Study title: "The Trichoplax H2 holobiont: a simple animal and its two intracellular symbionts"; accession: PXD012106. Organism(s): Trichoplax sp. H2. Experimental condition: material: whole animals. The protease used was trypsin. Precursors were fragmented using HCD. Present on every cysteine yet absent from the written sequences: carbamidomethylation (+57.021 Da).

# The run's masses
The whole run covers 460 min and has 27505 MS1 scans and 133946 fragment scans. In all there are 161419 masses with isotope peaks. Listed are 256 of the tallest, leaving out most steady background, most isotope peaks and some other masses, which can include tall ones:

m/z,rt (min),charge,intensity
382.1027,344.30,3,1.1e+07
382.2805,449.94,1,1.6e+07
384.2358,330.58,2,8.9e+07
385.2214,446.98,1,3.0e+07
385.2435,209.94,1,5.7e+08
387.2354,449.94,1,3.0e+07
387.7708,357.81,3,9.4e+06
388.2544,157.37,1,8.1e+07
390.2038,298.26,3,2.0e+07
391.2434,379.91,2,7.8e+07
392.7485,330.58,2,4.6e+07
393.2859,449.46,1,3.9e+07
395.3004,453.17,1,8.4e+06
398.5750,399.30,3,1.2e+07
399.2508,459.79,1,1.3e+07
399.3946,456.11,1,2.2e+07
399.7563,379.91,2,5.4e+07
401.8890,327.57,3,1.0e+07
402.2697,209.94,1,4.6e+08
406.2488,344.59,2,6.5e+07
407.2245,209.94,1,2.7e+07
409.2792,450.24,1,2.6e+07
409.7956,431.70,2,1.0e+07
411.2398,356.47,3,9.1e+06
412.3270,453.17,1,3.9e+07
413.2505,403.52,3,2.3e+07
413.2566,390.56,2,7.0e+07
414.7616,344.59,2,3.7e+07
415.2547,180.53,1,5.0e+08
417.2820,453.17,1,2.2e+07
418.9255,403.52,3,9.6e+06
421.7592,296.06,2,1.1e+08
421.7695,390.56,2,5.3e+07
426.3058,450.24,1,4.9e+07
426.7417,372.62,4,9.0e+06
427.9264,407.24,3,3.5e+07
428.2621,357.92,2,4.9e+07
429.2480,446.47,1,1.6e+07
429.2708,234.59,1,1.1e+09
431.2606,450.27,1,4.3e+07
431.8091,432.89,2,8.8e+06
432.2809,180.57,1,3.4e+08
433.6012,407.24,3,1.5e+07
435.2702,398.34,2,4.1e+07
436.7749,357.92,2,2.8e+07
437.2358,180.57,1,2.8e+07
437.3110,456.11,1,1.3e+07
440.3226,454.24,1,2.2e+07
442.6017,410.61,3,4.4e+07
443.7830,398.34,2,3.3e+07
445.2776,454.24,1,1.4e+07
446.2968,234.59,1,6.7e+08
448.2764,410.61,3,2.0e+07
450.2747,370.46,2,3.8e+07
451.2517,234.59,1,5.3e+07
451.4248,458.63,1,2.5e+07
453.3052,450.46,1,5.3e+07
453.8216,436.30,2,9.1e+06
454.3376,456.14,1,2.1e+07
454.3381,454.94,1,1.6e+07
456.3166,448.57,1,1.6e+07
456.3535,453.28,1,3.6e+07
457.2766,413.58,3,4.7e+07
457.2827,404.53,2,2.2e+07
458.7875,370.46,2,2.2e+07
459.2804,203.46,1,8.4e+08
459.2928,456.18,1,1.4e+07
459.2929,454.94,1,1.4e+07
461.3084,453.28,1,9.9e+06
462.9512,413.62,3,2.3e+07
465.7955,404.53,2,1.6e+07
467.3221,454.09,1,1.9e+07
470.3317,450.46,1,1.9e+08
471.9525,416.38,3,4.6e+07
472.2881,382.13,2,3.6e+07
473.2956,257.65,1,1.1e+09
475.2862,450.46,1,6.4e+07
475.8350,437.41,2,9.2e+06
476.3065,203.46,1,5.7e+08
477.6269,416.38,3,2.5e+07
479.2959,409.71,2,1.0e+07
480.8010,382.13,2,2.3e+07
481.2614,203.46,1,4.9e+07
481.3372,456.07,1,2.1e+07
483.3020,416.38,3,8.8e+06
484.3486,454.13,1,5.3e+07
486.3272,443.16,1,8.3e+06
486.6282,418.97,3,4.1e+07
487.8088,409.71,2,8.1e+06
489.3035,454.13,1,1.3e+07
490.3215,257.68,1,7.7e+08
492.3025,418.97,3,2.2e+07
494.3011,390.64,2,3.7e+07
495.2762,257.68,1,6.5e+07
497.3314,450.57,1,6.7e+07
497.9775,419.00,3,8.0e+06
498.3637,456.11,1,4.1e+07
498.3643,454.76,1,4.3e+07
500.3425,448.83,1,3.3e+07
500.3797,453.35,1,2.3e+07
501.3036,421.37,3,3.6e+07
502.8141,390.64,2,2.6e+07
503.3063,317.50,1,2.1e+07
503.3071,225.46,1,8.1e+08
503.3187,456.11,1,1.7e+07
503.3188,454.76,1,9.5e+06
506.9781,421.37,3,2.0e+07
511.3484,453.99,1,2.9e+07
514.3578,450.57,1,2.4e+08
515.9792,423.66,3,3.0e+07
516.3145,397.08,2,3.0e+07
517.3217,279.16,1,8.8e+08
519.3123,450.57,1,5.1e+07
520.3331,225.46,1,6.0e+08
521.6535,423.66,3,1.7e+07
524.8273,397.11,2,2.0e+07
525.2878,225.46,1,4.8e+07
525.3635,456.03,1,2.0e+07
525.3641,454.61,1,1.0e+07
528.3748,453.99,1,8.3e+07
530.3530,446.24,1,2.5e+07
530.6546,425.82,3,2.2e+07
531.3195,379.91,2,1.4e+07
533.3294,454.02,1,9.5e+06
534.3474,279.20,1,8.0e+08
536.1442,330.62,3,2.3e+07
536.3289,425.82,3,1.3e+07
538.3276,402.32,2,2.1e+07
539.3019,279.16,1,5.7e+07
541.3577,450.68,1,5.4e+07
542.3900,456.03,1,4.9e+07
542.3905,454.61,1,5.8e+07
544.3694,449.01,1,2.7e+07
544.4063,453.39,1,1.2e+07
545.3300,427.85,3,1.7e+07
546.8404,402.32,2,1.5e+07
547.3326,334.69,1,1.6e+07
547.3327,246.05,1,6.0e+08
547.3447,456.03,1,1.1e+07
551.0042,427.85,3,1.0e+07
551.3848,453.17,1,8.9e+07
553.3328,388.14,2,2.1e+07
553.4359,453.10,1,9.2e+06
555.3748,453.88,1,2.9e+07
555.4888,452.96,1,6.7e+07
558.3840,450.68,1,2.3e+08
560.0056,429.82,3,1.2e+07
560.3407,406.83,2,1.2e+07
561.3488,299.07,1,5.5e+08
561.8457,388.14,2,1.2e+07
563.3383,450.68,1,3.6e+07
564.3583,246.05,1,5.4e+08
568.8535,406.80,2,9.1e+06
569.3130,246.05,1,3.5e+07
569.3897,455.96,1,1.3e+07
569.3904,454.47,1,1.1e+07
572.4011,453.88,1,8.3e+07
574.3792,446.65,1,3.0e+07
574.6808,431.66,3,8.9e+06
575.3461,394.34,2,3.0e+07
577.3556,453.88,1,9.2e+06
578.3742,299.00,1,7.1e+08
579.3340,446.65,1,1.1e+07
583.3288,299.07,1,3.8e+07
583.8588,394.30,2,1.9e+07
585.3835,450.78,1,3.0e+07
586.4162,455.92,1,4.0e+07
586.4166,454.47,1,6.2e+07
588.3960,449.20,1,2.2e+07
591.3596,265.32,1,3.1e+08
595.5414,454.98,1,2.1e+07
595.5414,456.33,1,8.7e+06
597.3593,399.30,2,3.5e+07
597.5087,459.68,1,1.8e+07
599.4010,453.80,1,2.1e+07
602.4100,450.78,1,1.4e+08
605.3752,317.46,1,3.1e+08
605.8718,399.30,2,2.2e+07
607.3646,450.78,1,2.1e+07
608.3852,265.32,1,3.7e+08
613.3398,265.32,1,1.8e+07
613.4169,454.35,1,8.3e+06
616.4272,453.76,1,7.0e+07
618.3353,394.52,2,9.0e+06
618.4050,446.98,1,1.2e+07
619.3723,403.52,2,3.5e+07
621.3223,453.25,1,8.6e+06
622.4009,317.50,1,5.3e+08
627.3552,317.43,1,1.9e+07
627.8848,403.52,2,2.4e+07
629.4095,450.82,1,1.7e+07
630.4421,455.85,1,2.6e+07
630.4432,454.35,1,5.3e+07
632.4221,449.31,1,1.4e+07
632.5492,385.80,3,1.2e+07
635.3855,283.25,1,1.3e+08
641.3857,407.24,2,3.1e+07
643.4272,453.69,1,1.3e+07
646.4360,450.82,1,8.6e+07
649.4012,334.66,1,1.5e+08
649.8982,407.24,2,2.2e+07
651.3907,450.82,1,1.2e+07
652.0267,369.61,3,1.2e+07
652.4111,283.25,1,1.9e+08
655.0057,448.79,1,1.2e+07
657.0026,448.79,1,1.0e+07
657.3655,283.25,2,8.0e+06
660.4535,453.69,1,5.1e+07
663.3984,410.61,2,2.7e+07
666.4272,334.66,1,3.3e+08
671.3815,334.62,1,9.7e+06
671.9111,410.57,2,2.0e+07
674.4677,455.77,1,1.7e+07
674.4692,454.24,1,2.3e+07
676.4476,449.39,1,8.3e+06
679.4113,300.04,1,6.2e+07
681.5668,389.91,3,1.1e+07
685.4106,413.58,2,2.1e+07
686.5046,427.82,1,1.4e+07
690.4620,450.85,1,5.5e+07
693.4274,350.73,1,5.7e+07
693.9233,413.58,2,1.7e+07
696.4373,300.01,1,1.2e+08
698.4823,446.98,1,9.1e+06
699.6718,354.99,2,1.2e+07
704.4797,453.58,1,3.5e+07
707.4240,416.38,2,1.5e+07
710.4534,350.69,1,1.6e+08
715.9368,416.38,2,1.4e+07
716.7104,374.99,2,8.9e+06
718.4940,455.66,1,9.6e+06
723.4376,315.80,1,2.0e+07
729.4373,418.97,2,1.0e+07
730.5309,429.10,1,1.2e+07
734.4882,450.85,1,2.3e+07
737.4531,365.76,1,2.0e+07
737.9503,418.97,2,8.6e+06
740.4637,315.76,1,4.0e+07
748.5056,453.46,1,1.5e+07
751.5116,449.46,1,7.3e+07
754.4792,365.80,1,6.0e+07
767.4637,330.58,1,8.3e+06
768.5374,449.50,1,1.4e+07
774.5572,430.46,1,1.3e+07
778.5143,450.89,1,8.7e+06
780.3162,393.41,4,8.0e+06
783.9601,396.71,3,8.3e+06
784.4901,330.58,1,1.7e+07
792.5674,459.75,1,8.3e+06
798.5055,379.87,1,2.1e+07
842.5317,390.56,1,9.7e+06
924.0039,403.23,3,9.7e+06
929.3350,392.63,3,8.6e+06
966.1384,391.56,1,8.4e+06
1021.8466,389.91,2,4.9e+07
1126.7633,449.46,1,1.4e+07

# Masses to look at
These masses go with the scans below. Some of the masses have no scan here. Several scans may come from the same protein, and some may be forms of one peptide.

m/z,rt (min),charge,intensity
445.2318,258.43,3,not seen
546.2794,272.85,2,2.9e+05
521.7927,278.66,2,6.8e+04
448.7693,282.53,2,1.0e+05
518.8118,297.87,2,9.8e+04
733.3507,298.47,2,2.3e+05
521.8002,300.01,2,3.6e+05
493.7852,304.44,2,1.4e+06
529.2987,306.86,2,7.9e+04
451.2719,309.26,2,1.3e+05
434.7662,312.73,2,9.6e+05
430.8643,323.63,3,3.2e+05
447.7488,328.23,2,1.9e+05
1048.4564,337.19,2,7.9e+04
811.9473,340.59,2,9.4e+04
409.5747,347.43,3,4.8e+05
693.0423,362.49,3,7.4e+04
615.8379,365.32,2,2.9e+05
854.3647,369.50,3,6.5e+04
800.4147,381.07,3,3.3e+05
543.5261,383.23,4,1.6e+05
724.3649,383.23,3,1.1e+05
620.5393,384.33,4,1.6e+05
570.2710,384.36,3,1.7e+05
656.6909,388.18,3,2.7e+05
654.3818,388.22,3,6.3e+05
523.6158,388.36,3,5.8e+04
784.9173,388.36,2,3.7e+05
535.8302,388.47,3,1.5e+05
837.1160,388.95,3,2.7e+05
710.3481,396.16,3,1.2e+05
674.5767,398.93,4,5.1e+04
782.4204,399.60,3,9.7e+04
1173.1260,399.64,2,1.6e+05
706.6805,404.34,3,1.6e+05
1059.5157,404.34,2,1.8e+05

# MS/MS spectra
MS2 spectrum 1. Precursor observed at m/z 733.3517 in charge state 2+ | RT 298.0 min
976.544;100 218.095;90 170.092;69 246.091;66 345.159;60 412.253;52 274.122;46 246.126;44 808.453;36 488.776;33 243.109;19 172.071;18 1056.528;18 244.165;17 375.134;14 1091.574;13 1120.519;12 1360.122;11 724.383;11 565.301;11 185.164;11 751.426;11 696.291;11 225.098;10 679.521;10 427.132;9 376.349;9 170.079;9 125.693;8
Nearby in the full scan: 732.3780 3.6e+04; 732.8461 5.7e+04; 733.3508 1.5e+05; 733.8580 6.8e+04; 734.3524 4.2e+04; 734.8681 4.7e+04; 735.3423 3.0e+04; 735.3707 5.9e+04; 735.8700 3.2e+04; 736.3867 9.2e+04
Proposed peptides:
#1 NMEDPAGPLEPAPK (99%)
Protein: JmjC domain-containing protein (TRIADDRAFT_52143, B3RLW2, Trichoplax adhaerens)
Labelled peaks:
218.095,a2
244.165,y2
246.091,b2
375.134,b3
412.253,y4
488.776,y10(2+)
565.301,int PAGPLE
751.426,y7
808.453,y8
976.544,y10
1091.574,y11

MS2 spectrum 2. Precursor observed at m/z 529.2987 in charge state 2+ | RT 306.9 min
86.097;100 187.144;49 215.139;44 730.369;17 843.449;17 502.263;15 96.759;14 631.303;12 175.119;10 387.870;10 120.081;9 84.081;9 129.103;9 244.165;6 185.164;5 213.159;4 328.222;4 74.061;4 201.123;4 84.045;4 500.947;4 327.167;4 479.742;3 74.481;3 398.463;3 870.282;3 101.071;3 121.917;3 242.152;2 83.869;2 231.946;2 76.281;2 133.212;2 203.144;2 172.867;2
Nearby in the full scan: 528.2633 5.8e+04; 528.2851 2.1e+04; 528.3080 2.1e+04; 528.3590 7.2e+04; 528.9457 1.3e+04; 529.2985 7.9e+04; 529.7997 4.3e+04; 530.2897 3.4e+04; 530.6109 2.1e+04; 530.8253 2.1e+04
Proposed peptides:
#1 TLLVEPTER (99%)
Protein: FACT complex subunit (TRIADDRAFT_18255, B3RJ01, Trichoplax adhaerens)
Labelled peaks:
74.061,a1
84.045,Imm-E-H2O
86.097,Imm-L/I
175.119,y1
185.164,int LV-CO
187.144,a2
213.159,int LV
215.139,b2
328.222,b3
502.263,y4
631.303,y5
730.369,y6
843.449,y7

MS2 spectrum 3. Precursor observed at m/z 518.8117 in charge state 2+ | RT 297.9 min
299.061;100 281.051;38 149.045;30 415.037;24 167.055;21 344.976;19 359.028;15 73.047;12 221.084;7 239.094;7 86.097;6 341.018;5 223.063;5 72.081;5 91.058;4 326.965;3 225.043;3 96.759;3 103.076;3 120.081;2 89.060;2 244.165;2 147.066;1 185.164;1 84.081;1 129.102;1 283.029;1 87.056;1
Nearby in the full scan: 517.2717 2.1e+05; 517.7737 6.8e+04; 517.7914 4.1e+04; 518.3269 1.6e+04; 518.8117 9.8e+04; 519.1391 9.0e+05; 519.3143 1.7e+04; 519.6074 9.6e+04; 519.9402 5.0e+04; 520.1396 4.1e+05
Proposed peptides:
#1 AANINPVIPK (60%)
Protein: Pyruvate carboxylase (TRIADDRAFT_30016, B3S6F2, Trichoplax adhaerens), if the peptide is right
Labelled peaks:
72.081,Imm-V
84.081,Imm-K-NH3
86.097,Imm-L/I
87.056,Imm-N
129.102,y1-H2O
244.165,y2

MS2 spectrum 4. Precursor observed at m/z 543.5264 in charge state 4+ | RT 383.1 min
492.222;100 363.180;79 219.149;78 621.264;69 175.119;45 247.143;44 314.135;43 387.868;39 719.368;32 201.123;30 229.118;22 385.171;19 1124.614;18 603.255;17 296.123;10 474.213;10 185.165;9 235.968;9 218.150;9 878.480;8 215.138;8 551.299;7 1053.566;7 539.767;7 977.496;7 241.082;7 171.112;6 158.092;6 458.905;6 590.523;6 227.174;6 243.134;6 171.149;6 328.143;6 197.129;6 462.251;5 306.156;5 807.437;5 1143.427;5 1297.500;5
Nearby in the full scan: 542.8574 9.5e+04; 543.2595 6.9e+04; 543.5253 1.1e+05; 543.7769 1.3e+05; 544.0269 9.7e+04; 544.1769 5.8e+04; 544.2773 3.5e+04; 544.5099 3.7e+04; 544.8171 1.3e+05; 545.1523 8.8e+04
Proposed peptides:
#1 FVVDLKDHVAPTDIEEGMR (99%)
Protein: 26S proteasome regulatory subunit 7 (TRIADDRAFT_37893, B3S088, Trichoplax adhaerens)
Labelled peaks:
158.092,y1-NH3
171.112,int VA
175.119,y1
201.123,int DL-CO
215.138,int IE-CO
219.149,a2
229.118,int DL
243.134,int IE
247.143,b2
296.123,int PTD-H2O
306.156,y2
314.135,int PTD
363.180,y3
385.171,int APTD
474.213,y4-H2O
492.222,y4
603.255,y5-H2O
621.264,y5
719.368,b13(2+)
1053.566,b9
1124.614,b10

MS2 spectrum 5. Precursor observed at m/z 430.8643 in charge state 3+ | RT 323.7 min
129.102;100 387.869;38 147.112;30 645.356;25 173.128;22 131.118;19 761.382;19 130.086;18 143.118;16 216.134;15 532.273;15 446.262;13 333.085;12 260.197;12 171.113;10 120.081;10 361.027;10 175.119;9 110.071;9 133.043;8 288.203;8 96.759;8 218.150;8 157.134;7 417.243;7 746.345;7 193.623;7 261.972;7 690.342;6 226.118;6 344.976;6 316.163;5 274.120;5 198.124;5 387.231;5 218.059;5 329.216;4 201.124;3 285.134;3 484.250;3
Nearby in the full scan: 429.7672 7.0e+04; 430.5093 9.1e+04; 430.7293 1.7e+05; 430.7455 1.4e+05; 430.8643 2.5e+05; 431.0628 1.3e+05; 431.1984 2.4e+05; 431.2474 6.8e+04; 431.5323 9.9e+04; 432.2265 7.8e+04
Proposed peptides:
#1 LCGDVDFHEAK (99%)
Protein: C-1-tetrahydrofolate synthase, cytoplasmic (TRIADDRAFT_49681, B3RLI4, Trichoplax adhaerens)
Labelled peaks:
110.071,Imm-H
120.081,Imm-F
129.102,y1-H2O
130.086,y1-NH3
133.043,Imm-C(cam)
147.112,y1
201.124,y2-NH3
218.150,y2
274.120,b2
316.163,y5(2+)
484.250,y4
746.345,y6

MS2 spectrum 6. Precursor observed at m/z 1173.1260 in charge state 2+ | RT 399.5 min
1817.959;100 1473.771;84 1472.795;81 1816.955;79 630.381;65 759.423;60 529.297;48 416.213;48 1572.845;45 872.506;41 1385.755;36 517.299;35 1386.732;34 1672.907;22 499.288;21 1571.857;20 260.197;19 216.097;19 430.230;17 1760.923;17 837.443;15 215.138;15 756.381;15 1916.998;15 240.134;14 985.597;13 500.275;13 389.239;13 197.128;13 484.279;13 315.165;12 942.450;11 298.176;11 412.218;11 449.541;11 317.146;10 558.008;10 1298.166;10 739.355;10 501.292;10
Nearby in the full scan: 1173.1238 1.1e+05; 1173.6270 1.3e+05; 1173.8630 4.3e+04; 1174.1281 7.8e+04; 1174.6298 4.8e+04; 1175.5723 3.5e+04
Proposed peptides:
#1 ITTNVGSTVSGDDLLLEIQEKL (99%)
Protein: Pyruvate carboxylase (TRIADDRAFT_30016, B3S6F2, Trichoplax adhaerens)
Labelled peaks:
197.128,b2-H2O
215.138,b2
216.097,int TN
260.197,y2
298.176,b3-H2O
315.165,int TNV
317.146,int TTN
389.239,y3
412.218,b4-H2O
416.213,int TTNV
430.230,b4
484.279,int LEIQ
499.288,y4-H2O
500.275,y4-NH3
517.299,y4
529.297,b5
630.381,y5
756.381,b8-H2O
759.423,y6
872.506,y7
985.597,y8
1385.755,y12
1472.795,y13
1571.857,y14
1672.907,y15
1816.955,y17
1817.959,y17 M+1

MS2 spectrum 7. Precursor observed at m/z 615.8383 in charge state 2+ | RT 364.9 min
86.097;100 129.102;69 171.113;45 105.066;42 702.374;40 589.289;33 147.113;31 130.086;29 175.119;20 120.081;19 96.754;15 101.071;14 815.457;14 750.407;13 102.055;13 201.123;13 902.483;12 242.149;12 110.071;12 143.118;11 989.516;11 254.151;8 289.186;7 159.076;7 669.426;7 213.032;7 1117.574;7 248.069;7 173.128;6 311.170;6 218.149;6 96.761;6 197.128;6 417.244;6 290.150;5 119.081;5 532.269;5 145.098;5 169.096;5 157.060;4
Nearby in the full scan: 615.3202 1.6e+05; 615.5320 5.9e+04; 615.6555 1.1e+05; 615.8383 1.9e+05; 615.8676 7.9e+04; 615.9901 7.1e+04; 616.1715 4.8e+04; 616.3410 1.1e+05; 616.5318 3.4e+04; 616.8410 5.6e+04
Proposed peptides:
#1 IGASSLLGDIER (99%)
Protein: Deoxyribose-phosphate aldolase (TRIADDRAFT_55853, B3RW17, Trichoplax adhaerens)
Labelled peaks:
86.097,Imm-L/I
102.055,Imm-E
143.118,a2
159.076,int AS
171.113,b2
173.128,int SL-CO
175.119,y1
201.123,int SL
242.149,b3
311.170,b4-H2O
417.244,y3
532.269,y4
589.289,y5
702.374,y6
815.457,y7
902.483,y8
989.516,y9
1117.574,y11

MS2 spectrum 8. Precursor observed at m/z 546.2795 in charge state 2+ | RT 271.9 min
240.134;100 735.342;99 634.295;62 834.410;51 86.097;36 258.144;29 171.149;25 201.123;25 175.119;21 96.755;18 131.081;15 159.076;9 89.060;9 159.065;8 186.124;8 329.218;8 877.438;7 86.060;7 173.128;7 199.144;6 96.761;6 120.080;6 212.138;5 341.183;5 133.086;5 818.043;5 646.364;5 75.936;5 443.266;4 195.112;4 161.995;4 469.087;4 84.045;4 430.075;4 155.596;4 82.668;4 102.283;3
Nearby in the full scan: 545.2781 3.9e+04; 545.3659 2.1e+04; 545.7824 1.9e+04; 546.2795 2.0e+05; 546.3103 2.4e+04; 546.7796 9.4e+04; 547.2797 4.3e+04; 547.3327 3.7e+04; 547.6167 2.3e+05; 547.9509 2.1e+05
Proposed peptides:
#1 GTVVTGCLER (99%)
Protein: Elongation factor Tu (TRIADDRAFT_63365, B3S4D9, Trichoplax adhaerens)
Labelled peaks:
84.045,Imm-E-H2O
86.097,Imm-L/I
131.081,a2
159.076,b2
171.149,int VV-CO
173.128,int TV-CO
175.119,y1
199.144,int VV
201.123,int TV
240.134,b3-H2O
258.144,b3
634.295,y5
735.342,y6
834.410,y7

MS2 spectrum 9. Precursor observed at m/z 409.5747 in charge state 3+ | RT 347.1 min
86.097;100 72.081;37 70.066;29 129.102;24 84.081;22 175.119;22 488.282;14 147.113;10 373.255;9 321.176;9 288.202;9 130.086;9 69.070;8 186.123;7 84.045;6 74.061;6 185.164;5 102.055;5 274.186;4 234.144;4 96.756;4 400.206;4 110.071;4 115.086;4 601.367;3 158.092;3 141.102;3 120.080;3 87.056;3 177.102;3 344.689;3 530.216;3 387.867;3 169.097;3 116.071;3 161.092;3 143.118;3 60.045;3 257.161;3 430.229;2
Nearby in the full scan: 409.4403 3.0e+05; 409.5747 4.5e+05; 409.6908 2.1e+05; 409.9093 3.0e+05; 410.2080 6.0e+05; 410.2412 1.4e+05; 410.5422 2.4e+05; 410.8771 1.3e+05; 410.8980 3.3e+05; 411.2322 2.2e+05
Proposed peptides:
#1 TEKAPVIDVVR (99%)
Protein: Large ribosomal subunit protein uL15 (TRIADDRAFT_35260, B3RLA6, Trichoplax adhaerens)
Labelled peaks:
70.066,Imm-P
72.081,Imm-V
74.061,a1
84.045,Imm-E-H2O
84.081,Imm-K-NH3
86.097,Imm-L/I
102.055,Imm-E
141.102,int AP-CO
158.092,y1-NH3
169.097,int AP
175.119,y1
257.161,y2-NH3
274.186,y2
373.255,y3
430.229,b4
488.282,y4
601.367,y5

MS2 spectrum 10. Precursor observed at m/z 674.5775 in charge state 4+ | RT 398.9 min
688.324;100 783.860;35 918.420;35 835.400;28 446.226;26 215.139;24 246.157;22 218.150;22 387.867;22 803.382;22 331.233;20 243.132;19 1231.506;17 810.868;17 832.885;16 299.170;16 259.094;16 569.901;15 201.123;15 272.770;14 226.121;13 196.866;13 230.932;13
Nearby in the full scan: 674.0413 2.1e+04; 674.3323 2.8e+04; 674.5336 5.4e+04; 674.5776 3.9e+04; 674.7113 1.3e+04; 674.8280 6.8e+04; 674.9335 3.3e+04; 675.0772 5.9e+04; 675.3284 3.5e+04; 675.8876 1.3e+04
Proposed peptides:
#1 DRLTSDFTEAWKDVLDNDNELAK (90%)
Protein: FACT complex subunit (TRIADDRAFT_18255, B3RJ01, Trichoplax adhaerens)
Labelled peaks:
201.123,y2-NH3
215.139,int LT
218.150,y2
243.132,int EL
331.233,y3
688.324,b6
803.382,y7
832.885,b14(2+)
835.400,b7
918.420,y8

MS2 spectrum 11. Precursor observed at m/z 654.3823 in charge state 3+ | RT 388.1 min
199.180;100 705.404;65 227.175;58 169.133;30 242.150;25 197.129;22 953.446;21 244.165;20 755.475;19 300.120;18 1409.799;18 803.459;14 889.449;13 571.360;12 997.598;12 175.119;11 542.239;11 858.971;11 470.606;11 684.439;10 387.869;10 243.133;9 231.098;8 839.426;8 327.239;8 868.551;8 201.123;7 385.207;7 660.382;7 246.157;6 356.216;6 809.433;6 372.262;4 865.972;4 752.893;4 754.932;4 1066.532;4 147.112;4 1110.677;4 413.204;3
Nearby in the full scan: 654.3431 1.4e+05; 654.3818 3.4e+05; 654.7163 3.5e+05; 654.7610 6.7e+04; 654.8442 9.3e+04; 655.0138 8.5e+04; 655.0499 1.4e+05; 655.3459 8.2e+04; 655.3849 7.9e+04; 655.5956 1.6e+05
Proposed peptides:
#1 LLEPVPSDIEIALAQKPK (99%)
Protein: C-1-tetrahydrofolate synthase, cytoplasmic (TRIADDRAFT_49681, B3RLI4, Trichoplax adhaerens)
Labelled peaks:
147.112,y1
169.133,int PV-CO
197.129,int PV
199.180,a2
227.175,b2
242.150,y4-NH3(2+)
243.133,int LE
244.165,y2
300.120,int PSD
356.216,b3
372.262,y3
413.204,int PSDI
571.360,y5
684.439,y6
705.404,y13(2+)
754.932,y14(2+)
755.475,y7
803.459,y15(2+)
858.971,y16-H2O(2+)
868.551,y8
997.598,y9
1110.677,y10
1409.799,y13

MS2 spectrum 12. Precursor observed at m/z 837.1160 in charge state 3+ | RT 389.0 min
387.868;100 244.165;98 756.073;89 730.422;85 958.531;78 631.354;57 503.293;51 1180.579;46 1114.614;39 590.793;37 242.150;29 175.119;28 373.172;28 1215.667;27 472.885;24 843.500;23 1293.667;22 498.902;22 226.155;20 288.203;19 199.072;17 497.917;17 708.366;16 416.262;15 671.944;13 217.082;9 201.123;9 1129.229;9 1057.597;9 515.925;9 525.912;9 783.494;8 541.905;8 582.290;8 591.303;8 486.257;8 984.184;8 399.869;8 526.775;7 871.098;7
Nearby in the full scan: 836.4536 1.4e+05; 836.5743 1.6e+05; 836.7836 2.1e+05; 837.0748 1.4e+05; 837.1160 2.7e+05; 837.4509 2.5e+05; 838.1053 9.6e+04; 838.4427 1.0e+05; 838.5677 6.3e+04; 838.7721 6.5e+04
Proposed peptides:
#1 LQVEHTITEEITGVDIVQSQIR as its M+1 isotope (99%)
Protein: Pyruvate carboxylase (TRIADDRAFT_30016, B3S6F2, Trichoplax adhaerens)
Labelled peaks:
175.119,y1
242.150,b2
288.203,y2
373.172,int TGVD
416.262,y3
503.293,y4
582.290,b10-NH3(2+)
590.793,b10(2+)
631.354,y5
708.366,b6
730.422,y6
843.500,y7
958.531,y8
1057.597,y9
1114.614,y10
1180.579,b10
1215.667,y11
1293.667,b11

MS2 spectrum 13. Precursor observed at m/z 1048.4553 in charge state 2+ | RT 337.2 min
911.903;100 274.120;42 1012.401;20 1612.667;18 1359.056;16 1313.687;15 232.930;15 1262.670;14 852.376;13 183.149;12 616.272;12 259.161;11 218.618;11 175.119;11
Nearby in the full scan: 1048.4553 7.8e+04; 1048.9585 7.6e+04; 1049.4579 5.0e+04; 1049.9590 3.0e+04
Proposed peptides:
#1 ICPLGEGDELCGQEESFR (90%)
Protein: Nitric oxide synthase (TRIADDRAFT_19964, B3RI11, Trichoplax adhaerens)
Labelled peaks:
175.119,y1
274.120,b2
852.376,y7
911.903,y16(2+)
1012.401,y8
1612.667,y14

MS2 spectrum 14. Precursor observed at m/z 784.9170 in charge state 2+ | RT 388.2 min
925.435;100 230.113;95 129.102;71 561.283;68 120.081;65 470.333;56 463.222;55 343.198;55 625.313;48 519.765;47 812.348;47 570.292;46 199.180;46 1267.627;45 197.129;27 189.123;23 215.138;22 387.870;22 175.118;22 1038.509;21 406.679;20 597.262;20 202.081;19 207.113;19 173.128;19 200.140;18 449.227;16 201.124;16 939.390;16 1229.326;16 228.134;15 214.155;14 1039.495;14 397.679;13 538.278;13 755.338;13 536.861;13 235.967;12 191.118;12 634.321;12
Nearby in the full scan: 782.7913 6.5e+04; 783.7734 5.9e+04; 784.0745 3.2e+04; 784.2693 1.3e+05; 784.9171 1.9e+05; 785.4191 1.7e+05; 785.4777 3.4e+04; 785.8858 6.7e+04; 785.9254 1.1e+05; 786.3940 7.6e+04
Proposed peptides:
#1 DGHSTVGTGIITQILG (99%)
Protein: Elongation factor Tu (TRIADDRAFT_63365, B3S4D9, Trichoplax adhaerens)
Labelled peaks:
173.128,int TV-CO
189.123,y2
197.129,int IT-H2O
201.124,int TV
215.138,int IT
230.113,int TQ
343.198,int ITQ
397.679,b9-H2O(2+)
406.679,b9(2+)
463.222,b10(2+)
519.765,b11(2+)
561.283,b12-H2O(2+)
570.292,b12(2+)
597.262,b6
625.313,b13-H2O(2+)
634.321,b13(2+)
755.338,b8
812.348,b9
925.435,b10
1038.509,b11
1267.627,b13

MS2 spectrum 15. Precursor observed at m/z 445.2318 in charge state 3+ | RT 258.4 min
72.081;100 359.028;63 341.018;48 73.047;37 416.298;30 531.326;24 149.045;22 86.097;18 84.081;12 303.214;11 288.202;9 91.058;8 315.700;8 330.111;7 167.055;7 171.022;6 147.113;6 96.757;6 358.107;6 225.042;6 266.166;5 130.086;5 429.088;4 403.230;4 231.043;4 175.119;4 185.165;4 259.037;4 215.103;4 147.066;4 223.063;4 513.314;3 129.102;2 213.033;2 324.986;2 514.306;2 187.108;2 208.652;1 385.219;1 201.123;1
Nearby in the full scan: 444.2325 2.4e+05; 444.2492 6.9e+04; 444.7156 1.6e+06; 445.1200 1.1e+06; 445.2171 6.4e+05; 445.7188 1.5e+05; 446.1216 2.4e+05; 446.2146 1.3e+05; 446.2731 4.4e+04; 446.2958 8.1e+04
Proposed peptides:
#1 MTNEEVVDLRK (98%)
Protein: Uncharacterized protein (TRIADDRAFT_56671, B3RW96, Trichoplax adhaerens)
Labelled peaks:
72.081,Imm-V
84.081,Imm-K-NH3
86.097,Imm-L/I
129.102,y1-H2O
130.086,y1-NH3
147.113,y1
187.108,int VD-CO
208.652,y3(2+)
215.103,int VD
266.166,y4(2+)
303.214,y2
315.700,y5(2+)
330.111,b3-NH3
385.219,int DLR
416.298,y3
513.314,y4-H2O
531.326,y4

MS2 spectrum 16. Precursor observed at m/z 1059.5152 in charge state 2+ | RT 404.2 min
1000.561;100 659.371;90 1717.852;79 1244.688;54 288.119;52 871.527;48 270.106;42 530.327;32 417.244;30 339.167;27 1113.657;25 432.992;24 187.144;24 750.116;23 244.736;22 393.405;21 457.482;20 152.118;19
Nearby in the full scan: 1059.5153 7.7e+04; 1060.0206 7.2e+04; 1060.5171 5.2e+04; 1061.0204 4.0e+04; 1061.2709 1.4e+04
Proposed peptides:
#1 ADTIDDNEMLELVELEIR (99%)
Protein: Elongation factor Tu (TRIADDRAFT_63365, B3S4D9, Trichoplax adhaerens)
Labelled peaks:
270.106,b3-H2O
288.119,b3
417.244,y3
530.327,y4
659.371,y5
871.527,y7
1000.561,y8
1113.657,y9
1244.688,y10
1717.852,y14

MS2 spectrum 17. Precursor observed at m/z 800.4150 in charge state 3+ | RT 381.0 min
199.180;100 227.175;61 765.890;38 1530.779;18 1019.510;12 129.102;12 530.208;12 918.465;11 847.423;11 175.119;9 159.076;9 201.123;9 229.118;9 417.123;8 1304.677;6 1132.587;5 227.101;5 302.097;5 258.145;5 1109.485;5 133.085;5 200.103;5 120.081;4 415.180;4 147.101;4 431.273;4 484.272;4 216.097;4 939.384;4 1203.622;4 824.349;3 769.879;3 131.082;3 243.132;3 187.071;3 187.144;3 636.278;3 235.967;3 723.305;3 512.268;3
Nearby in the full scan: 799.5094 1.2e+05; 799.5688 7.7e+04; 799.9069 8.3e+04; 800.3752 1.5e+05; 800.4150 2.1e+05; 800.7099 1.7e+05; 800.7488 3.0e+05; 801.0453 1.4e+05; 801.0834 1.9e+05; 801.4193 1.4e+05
Proposed peptides:
#1 LILDGEDLPETALTATAEDQKR (90%)
Protein: STAS domain-containing protein (TRIADDRAFT_60775, B3S8X3, Trichoplax adhaerens)
Labelled peaks:
175.119,y1
187.071,int GE
199.180,a2
201.123,int LD-CO
227.101,int PE
227.175,b2
229.118,int LD
302.097,int DGE
415.180,int LDGE
417.123,int DGED
431.273,y3
512.268,int PETAL
765.890,y14(2+)
847.423,y7
918.465,y8
1019.510,y9
1132.587,y10
1203.622,y11
1304.677,y12
1530.779,y14
Probably mixed in: SAAQFLESQISQGLDTSEAM(ox)NR, charge 3, m/z 800.38; its peaks: b2 159.076, y5 636.278, y6 723.305, y8 939.384, y10 1109.485

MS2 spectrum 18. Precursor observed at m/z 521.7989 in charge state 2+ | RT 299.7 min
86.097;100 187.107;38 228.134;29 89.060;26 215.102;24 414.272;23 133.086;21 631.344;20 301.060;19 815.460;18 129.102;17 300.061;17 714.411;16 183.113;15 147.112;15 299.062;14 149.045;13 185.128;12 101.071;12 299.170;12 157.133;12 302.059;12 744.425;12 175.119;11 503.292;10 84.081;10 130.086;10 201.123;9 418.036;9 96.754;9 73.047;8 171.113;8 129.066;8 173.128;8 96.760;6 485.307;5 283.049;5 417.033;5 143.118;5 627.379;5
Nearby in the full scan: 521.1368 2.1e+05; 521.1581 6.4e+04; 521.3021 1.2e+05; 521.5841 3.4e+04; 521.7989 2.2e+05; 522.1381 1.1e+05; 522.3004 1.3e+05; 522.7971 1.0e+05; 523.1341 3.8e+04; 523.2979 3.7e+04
Proposed peptides:
#1 GAVALAQAVDK (99%)
Protein: C-1-tetrahydrofolate synthase, cytoplasmic (TRIADDRAFT_49681, B3RLI4, Trichoplax adhaerens)
Labelled peaks:
84.081,Imm-K-NH3
86.097,Imm-L/I
101.071,a2
129.066,b2
129.102,y1-H2O
130.086,y1-NH3
147.112,y1
228.134,b3
299.170,b4
631.344,y6
744.425,y7
815.460,y8
Probably mixed in: DVISAAAPLGK, charge 2, m/z 521.30; its peaks: b2 215.102, y4 414.272, y5 485.307, y7 627.379, y8 714.411

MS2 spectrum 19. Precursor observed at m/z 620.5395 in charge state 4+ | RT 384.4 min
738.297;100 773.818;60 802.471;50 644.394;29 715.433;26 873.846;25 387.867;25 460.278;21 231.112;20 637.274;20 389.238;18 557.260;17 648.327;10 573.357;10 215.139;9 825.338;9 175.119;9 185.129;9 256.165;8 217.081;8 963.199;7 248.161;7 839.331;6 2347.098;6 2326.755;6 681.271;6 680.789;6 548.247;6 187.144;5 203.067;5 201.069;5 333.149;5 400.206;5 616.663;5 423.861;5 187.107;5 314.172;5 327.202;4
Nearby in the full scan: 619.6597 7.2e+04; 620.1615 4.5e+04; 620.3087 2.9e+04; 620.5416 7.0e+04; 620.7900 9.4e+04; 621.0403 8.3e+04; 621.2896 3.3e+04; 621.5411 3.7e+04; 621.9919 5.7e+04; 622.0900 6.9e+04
Proposed peptides:
#1 RPERDEWGSCSDAMSAALALEK (99%)
Protein: Ferritin (TRIADDRAFT_37648, B3RTK1, Trichoplax adhaerens)
Labelled peaks:
185.129,int AL
203.067,int SD
256.165,int AAL
314.172,int ALE
327.202,int AALA
389.238,y3
460.278,y4
548.247,b9-H2O(2+)
557.260,b9(2+)
573.357,y5
637.274,b10(2+)
644.394,y6
680.789,b11(2+)
715.433,y7
738.297,b12(2+)
773.818,b13(2+)
802.471,y8
839.331,b14(2+)
873.846,b15-H2O(2+)

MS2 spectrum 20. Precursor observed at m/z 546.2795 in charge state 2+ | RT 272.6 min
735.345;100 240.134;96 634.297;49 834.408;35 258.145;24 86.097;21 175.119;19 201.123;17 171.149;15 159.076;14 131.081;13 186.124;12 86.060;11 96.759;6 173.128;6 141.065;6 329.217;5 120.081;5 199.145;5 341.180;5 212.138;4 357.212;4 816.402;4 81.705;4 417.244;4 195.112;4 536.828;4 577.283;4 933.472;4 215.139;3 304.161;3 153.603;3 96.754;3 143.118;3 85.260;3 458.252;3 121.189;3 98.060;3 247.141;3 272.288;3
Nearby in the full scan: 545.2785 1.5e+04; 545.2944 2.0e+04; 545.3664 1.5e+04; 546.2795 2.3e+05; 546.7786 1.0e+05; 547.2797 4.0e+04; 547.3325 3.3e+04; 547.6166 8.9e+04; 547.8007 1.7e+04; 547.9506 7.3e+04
The same precursor as scan 8. The peaks in common include scan 8's b2, b3, y1, y5, y6 and y7.
Proposed peptides:
#1 GTVVTGCLER (99%)
Protein: Elongation factor Tu (TRIADDRAFT_63365, B3S4D9, Trichoplax adhaerens)
Labelled peaks:
86.097,Imm-L/I
131.081,a2
141.065,b2-H2O
159.076,b2
171.149,int VV-CO
173.128,int TV-CO
175.119,y1
199.145,int VV
201.123,int TV
240.134,b3-H2O
258.145,b3
304.161,y2
329.217,a4
357.212,b4
417.244,y3
634.297,y5
735.345,y6
816.402,y7-H2O
834.408,y7
933.472,y8

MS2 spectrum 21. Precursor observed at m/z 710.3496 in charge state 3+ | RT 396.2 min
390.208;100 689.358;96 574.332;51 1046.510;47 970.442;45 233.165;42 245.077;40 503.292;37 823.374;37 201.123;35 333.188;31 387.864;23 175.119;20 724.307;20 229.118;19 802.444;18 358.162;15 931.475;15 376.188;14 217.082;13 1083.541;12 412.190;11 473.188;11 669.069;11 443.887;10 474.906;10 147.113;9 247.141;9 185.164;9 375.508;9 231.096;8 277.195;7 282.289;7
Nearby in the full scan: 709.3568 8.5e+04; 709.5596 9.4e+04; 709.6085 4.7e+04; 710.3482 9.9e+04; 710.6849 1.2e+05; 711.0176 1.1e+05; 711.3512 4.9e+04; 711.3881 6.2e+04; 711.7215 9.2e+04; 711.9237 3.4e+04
Proposed peptides:
#1 EHSPCIVFIDELDAIGGTR (99%)
Protein: AAA+ ATPase domain-containing protein (TRIADDRAFT_31113, B3S8H3, Trichoplax adhaerens)
Labelled peaks:
175.119,y1
201.123,int ID-CO
217.082,int DE-CO
229.118,int ID
245.077,int DE
247.141,int VF
333.188,y3
358.162,int IDE
376.188,int FID
390.208,y4
412.190,b7(2+)
473.188,int DELD
503.292,y5
574.332,y6
689.358,y7
724.307,b6
802.444,y8
823.374,b7
931.475,y9
970.442,b8
1046.510,y10
1083.541,b9

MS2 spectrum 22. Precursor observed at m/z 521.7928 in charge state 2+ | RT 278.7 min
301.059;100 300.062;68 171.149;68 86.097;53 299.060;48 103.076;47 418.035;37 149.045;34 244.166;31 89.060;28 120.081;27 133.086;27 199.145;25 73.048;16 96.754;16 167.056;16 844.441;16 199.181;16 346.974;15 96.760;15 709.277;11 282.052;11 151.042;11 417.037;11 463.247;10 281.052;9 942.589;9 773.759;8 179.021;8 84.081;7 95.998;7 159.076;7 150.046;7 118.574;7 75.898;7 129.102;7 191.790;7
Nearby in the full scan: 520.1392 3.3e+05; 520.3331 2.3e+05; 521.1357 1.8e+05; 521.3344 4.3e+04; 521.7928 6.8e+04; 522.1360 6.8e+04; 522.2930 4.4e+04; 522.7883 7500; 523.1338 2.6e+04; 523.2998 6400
Proposed peptides:
#1 VVTAADELPK (60%)
Protein: Pyruvate carboxylase (TRIADDRAFT_30016, B3S6F2, Trichoplax adhaerens), if the peptide is right
Labelled peaks:
84.081,Imm-K-NH3
86.097,Imm-L/I
129.102,y1-H2O
171.149,a2
199.145,b2
244.166,y2
463.247,y9-H2O(2+)
844.441,y8

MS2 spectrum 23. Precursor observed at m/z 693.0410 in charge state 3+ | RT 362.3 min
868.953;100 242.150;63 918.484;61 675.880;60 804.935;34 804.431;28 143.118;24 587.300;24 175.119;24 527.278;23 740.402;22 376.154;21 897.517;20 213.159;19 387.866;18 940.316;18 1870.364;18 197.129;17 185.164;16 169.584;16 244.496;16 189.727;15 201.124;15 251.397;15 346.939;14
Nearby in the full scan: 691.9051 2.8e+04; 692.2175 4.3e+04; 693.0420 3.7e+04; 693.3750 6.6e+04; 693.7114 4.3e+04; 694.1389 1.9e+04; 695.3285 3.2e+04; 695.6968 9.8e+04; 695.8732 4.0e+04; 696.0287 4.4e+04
Proposed peptides:
#1 AGIVEQEALIVNPNRSNPR (90%)
Protein: FACT complex subunit (TRIADDRAFT_18255, B3RJ01, Trichoplax adhaerens)
Labelled peaks:
175.119,y1
185.164,int IV-CO
213.159,int IV
242.150,b3
527.278,y9(2+)
675.880,y12(2+)
740.402,y13(2+)
804.431,y14(2+)
804.935,y14(2+) M+1
868.953,y15(2+)
918.484,y16(2+)

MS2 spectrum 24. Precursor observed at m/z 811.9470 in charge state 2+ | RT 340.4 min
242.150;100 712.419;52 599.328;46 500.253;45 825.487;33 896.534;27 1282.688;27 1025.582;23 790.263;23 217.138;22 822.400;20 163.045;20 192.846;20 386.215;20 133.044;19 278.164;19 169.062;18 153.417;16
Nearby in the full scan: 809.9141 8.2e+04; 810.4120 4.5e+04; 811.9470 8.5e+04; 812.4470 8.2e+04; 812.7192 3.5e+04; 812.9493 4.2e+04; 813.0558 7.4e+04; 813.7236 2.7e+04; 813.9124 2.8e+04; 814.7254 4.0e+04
Proposed peptides:
#1 AGIVEQEALIVNPNR (99%)
Protein: FACT complex subunit (TRIADDRAFT_18255, B3RJ01, Trichoplax adhaerens)
Labelled peaks:
242.150,b3
386.215,y3
500.253,y4
599.328,y5
712.419,y6
825.487,y7
896.534,y8
1025.582,y9
1282.688,y11

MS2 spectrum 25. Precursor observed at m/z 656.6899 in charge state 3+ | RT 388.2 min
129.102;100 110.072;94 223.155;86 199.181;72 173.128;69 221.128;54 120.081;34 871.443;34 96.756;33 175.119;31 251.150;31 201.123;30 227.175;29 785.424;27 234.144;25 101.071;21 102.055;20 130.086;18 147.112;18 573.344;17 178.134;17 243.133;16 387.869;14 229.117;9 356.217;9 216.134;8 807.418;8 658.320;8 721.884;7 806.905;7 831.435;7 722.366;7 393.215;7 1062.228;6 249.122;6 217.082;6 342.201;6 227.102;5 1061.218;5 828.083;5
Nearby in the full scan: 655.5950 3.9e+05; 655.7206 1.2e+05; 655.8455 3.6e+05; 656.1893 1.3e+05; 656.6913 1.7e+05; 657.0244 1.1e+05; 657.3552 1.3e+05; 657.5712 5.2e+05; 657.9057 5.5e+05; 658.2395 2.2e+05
Proposed peptides:
#1 IIEVAPAFNLDPDLRER (90%)
Protein: Pyruvate carboxylase (TRIADDRAFT_30016, B3S6F2, Trichoplax adhaerens)
Labelled peaks:
102.055,Imm-E
120.081,Imm-F
175.119,y1
199.181,a2
227.175,b2
342.201,int IEV
356.217,b3
393.215,y6(2+)
573.344,y4
658.320,int PAFNLD
785.424,y6
871.443,y15(2+)

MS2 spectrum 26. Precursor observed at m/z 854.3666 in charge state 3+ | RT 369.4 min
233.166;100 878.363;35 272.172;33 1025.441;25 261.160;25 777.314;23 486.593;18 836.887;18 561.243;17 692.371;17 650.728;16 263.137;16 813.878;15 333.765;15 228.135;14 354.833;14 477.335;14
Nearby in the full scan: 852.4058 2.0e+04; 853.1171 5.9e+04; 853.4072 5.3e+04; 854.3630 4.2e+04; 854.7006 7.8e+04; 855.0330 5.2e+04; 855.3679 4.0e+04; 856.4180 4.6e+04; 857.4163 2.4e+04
Proposed peptides:
#1 FLEDDDDKALNMEFTSECEPR (90%)
Protein: Uncharacterized protein (TRIADDRAFT_64079, B3S2L2, Trichoplax adhaerens)
Labelled peaks:
228.135,int LN
233.166,a2
261.160,b2
272.172,y2
561.243,y4
777.314,y6
878.363,y7
1025.441,y8

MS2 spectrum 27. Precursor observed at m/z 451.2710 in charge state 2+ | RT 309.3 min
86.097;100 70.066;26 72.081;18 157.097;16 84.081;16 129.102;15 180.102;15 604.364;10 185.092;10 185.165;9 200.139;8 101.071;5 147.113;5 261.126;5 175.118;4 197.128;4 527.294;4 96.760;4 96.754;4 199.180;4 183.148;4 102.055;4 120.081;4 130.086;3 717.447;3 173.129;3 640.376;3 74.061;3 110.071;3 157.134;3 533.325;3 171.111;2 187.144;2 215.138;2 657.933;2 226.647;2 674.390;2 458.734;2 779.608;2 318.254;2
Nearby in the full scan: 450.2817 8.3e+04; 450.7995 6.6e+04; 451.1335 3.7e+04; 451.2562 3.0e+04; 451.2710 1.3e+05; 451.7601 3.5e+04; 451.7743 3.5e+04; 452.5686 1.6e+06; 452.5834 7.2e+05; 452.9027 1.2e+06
Proposed peptides:
#1 SPIAVLSSK (99%)
Protein: Delta(3,5)-Delta(2,4)-dienoyl-CoA isomerase, mitochondrial (TRIADDRAFT_19479, B3RJF0, Trichoplax adhaerens)
Labelled peaks:
70.066,Imm-P
72.081,Imm-V
84.081,Imm-K-NH3
86.097,Imm-L/I
129.102,y1-H2O
130.086,y1-NH3
147.113,y1
157.097,a2
171.111,int AV
185.092,b2
533.325,y5
604.364,y6
717.447,y7

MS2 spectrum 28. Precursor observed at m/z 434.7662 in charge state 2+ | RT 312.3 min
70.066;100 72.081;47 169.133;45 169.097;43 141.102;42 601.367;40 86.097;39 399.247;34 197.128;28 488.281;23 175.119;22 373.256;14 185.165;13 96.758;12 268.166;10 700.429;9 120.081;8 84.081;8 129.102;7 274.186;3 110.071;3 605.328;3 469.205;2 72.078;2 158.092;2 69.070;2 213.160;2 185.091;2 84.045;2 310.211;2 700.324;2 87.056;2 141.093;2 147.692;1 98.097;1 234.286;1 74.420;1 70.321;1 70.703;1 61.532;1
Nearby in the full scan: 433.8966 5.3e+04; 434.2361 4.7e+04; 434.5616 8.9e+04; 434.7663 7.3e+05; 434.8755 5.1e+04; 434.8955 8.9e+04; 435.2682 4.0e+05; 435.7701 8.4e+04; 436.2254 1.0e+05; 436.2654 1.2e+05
Against scan 9, the neutral mass is about 358.18 Da lighter. Recurring here: that scan's y1, y2, y3, y4 and y5.
Proposed peptides:
#1 APVIDVVR (99%)
Protein: Large ribosomal subunit protein uL15 (TRIADDRAFT_35260, B3RLA6, Trichoplax adhaerens)
Labelled peaks:
70.066,Imm-P
72.081,Imm-V
86.097,Imm-L/I
141.102,a2
158.092,y1-NH3
169.097,b2
169.133,int PV-CO
175.119,y1
185.165,int VI-CO
197.128,int PV
213.160,int VI
268.166,b3
274.186,y2
310.211,int PVI
373.256,y3
399.247,y7(2+)
488.281,y4
601.367,y5
700.429,y6

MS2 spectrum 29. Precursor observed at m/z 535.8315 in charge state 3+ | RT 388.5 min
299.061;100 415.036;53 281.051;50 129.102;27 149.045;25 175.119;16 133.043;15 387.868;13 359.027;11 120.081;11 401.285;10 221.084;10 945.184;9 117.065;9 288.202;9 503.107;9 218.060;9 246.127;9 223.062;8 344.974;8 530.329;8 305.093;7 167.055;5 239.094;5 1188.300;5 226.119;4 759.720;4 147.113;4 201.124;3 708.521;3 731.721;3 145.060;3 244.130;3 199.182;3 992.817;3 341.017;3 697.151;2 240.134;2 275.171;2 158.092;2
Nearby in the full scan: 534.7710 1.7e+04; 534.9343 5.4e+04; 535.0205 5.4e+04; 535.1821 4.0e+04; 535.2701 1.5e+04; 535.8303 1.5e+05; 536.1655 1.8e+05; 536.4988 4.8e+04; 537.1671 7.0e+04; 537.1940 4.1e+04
Proposed peptides: none found

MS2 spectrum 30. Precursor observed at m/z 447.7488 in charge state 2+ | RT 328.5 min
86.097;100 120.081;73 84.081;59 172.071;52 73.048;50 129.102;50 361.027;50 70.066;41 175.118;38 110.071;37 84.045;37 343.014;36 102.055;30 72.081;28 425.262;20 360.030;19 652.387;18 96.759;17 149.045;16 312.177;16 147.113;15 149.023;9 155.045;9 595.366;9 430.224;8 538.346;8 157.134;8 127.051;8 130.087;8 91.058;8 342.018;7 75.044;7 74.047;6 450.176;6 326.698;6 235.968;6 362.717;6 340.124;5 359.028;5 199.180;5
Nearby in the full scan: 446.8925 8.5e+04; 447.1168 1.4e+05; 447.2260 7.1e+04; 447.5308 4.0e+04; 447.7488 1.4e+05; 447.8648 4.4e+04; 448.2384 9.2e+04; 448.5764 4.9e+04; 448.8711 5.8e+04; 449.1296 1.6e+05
Proposed peptides:
#1 GNAGGLLHR (99%)
Protein: Large ribosomal subunit protein uL15 (TRIADDRAFT_35260, B3RLA6, Trichoplax adhaerens)
Labelled peaks:
86.097,Imm-L/I
110.071,Imm-H
155.045,b2-NH3
172.071,b2
175.118,y1
312.177,y2
326.698,y6(2+)
340.124,b5-NH3
425.262,y3
538.346,y4
595.366,y5
652.387,y6

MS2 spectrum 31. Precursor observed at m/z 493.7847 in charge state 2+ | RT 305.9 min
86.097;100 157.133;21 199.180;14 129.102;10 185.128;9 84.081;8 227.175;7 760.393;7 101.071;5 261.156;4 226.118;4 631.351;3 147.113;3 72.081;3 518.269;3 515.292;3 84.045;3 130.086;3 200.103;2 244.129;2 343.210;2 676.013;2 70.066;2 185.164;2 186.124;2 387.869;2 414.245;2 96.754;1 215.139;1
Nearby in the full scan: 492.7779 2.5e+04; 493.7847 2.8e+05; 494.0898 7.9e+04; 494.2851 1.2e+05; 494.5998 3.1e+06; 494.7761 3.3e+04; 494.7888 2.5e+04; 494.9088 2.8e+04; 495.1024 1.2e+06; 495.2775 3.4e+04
Proposed peptides:
#1 LLELQNTR (90%)
Protein: Ferritin (TRIADDRAFT_37648, B3RTK1, Trichoplax adhaerens)
Labelled peaks:
84.045,Imm-E-H2O
86.097,Imm-L/I
101.071,Imm-Q
199.180,a2
227.175,b2
518.269,y4
631.351,y5
760.393,y6

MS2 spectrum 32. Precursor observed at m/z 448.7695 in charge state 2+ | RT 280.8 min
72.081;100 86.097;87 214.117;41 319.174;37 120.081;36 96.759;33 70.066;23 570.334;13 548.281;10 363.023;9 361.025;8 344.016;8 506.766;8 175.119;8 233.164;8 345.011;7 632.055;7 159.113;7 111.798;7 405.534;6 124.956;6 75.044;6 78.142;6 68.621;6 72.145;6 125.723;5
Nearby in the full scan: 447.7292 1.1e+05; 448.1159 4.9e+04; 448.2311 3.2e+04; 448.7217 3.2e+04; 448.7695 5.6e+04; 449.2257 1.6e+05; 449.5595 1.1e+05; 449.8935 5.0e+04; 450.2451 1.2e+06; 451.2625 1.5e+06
Proposed peptides:
#1 VNLPAVQR (90%)
Protein: Deoxyribose-phosphate aldolase (TRIADDRAFT_55853, B3RW17, Trichoplax adhaerens)
Labelled peaks:
70.066,Imm-P
72.081,Imm-V
86.097,Imm-L/I
175.119,y1
214.117,b2
570.334,y5

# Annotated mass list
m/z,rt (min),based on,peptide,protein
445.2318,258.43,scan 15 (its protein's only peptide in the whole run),MTNEEVVDLRK,Uncharacterized protein (B3RW96) (rests on one peptide)
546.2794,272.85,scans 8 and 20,GTVVTGCLER,Elongation factor Tu (B3S4D9)
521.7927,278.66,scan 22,VVTAADELPK (uncertain),"Pyruvate carboxylase (B3S6F2), if the peptide is right"
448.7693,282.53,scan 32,VNLPAVQR,Deoxyribose-phosphate aldolase (B3RW17)
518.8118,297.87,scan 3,AANINPVIPK (uncertain),"Pyruvate carboxylase (B3S6F2), if the peptide is right"
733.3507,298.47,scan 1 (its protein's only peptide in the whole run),NMEDPAGPLEPAPK,JmjC domain-containing protein (B3RLW2) (rests on one peptide)
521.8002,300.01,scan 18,GAVALAQAVDK,"C-1-tetrahydrofolate synthase, cytoplasmic (B3RLI4)"
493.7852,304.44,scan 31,LLELQNTR,Ferritin (B3RTK1)
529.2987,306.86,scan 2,TLLVEPTER,FACT complex subunit (B3RJ01)
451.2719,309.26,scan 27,SPIAVLSSK,"Delta(3,5)-Delta(2,4)-dienoyl-CoA isomerase, mitochondrial (B3RJF0)"
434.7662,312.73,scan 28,APVIDVVR,Large ribosomal subunit protein uL15 (B3RLA6)
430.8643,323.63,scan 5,LCGDVDFHEAK,"C-1-tetrahydrofolate synthase, cytoplasmic (B3RLI4)"
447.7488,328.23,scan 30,GNAGGLLHR,Large ribosomal subunit protein uL15 (B3RLA6)
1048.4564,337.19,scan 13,ICPLGEGDELCGQEESFR,Nitric oxide synthase (B3RI11)
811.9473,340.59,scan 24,AGIVEQEALIVNPNR,FACT complex subunit (B3RJ01)
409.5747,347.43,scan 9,TEKAPVIDVVR,Large ribosomal subunit protein uL15 (B3RLA6)
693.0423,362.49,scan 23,AGIVEQEALIVNPNRSNPR,FACT complex subunit (B3RJ01)
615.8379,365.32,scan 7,IGASSLLGDIER,Deoxyribose-phosphate aldolase (B3RW17)
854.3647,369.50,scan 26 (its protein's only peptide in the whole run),FLEDDDDKALNMEFTSECEPR,Uncharacterized protein (B3S2L2) (rests on one peptide)
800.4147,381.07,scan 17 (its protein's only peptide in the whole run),LILDGEDLPETALTATAEDQKR,STAS domain-containing protein (B3S8X3) (rests on one peptide)
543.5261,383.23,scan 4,FVVDLKDHVAPTDIEEGMR,26S proteasome regulatory subunit 7 (B3S088)
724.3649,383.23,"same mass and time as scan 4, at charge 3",FVVDLKDHVAPTDIEEGMR,26S proteasome regulatory subunit 7 (B3S088)
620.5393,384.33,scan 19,RPERDEWGSCSDAMSAALALEK,Ferritin (B3RTK1)
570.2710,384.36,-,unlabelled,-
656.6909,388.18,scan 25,IIEVAPAFNLDPDLRER,Pyruvate carboxylase (B3S6F2)
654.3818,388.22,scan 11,LLEPVPSDIEIALAQKPK,"C-1-tetrahydrofolate synthase, cytoplasmic (B3RLI4)"
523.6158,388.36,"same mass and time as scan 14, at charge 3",DGHSTVGTGIITQILG,Elongation factor Tu (B3S4D9)
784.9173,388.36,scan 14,DGHSTVGTGIITQILG,Elongation factor Tu (B3S4D9)
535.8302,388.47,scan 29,unlabelled,-
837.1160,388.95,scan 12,LQVEHTITEEITGVDIVQSQIR as its M+1 isotope,Pyruvate carboxylase (B3S6F2)
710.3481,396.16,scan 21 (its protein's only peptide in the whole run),EHSPCIVFIDELDAIGGTR,AAA+ ATPase domain-containing protein (B3S8H3) (rests on one peptide)
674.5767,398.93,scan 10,DRLTSDFTEAWKDVLDNDNELAK,FACT complex subunit (B3RJ01)
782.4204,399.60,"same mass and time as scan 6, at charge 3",ITTNVGSTVSGDDLLLEIQEKL,Pyruvate carboxylase (B3S6F2)
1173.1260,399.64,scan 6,ITTNVGSTVSGDDLLLEIQEKL,Pyruvate carboxylase (B3S6F2)
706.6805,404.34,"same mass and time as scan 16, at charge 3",ADTIDDNEMLELVELEIR,Elongation factor Tu (B3S4D9)
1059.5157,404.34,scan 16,ADTIDDNEMLELVELEIR,Elongation factor Tu (B3S4D9)

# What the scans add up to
- Scans 2, 10, 23 and 24: 4 peptides of FACT complex subunit (TRIADDRAFT_18255, B3RJ01, Trichoplax adhaerens). These scans cover residues 135-157, 286-294 and 633-651 of its 1022 residues.
- Scans 5, 11 and 18: 3 peptides of C-1-tetrahydrofolate synthase, cytoplasmic (TRIADDRAFT_49681, B3RLI4, Trichoplax adhaerens). These scans cover residues 212-222, 270-287 and 752-762 of its 893 residues.
- Scans 6, 12 and 25: 3 peptides of Pyruvate carboxylase (TRIADDRAFT_30016, B3S6F2, Trichoplax adhaerens). These scans cover residues 278-294, 333-354 and 1167-1188 of its 1188 residues. Scans 3 and 22 may belong here too.
- Scans 7 and 32: 2 peptides of Deoxyribose-phosphate aldolase (TRIADDRAFT_55853, B3RW17, Trichoplax adhaerens). These scans cover residues 22-29 and 290-301 of its 332 residues.
- Scans 8, 14, 16 and 20: 3 peptides of Elongation factor Tu (TRIADDRAFT_63365, B3S4D9, Trichoplax adhaerens). These scans cover residues 152-169, 240-249 and 394-409 of its 409 residues.
- Scans 9, 28 and 30: 3 peptides of Large ribosomal subunit protein uL15 (TRIADDRAFT_35260, B3RLA6, Trichoplax adhaerens). These scans cover residues 33-41 and 94-104 of its 147 residues.
- Scans 19 and 31: 2 peptides of Ferritin (TRIADDRAFT_37648, B3RTK1, Trichoplax adhaerens). These scans cover residues 66-73 and 84-105 of its 172 residues.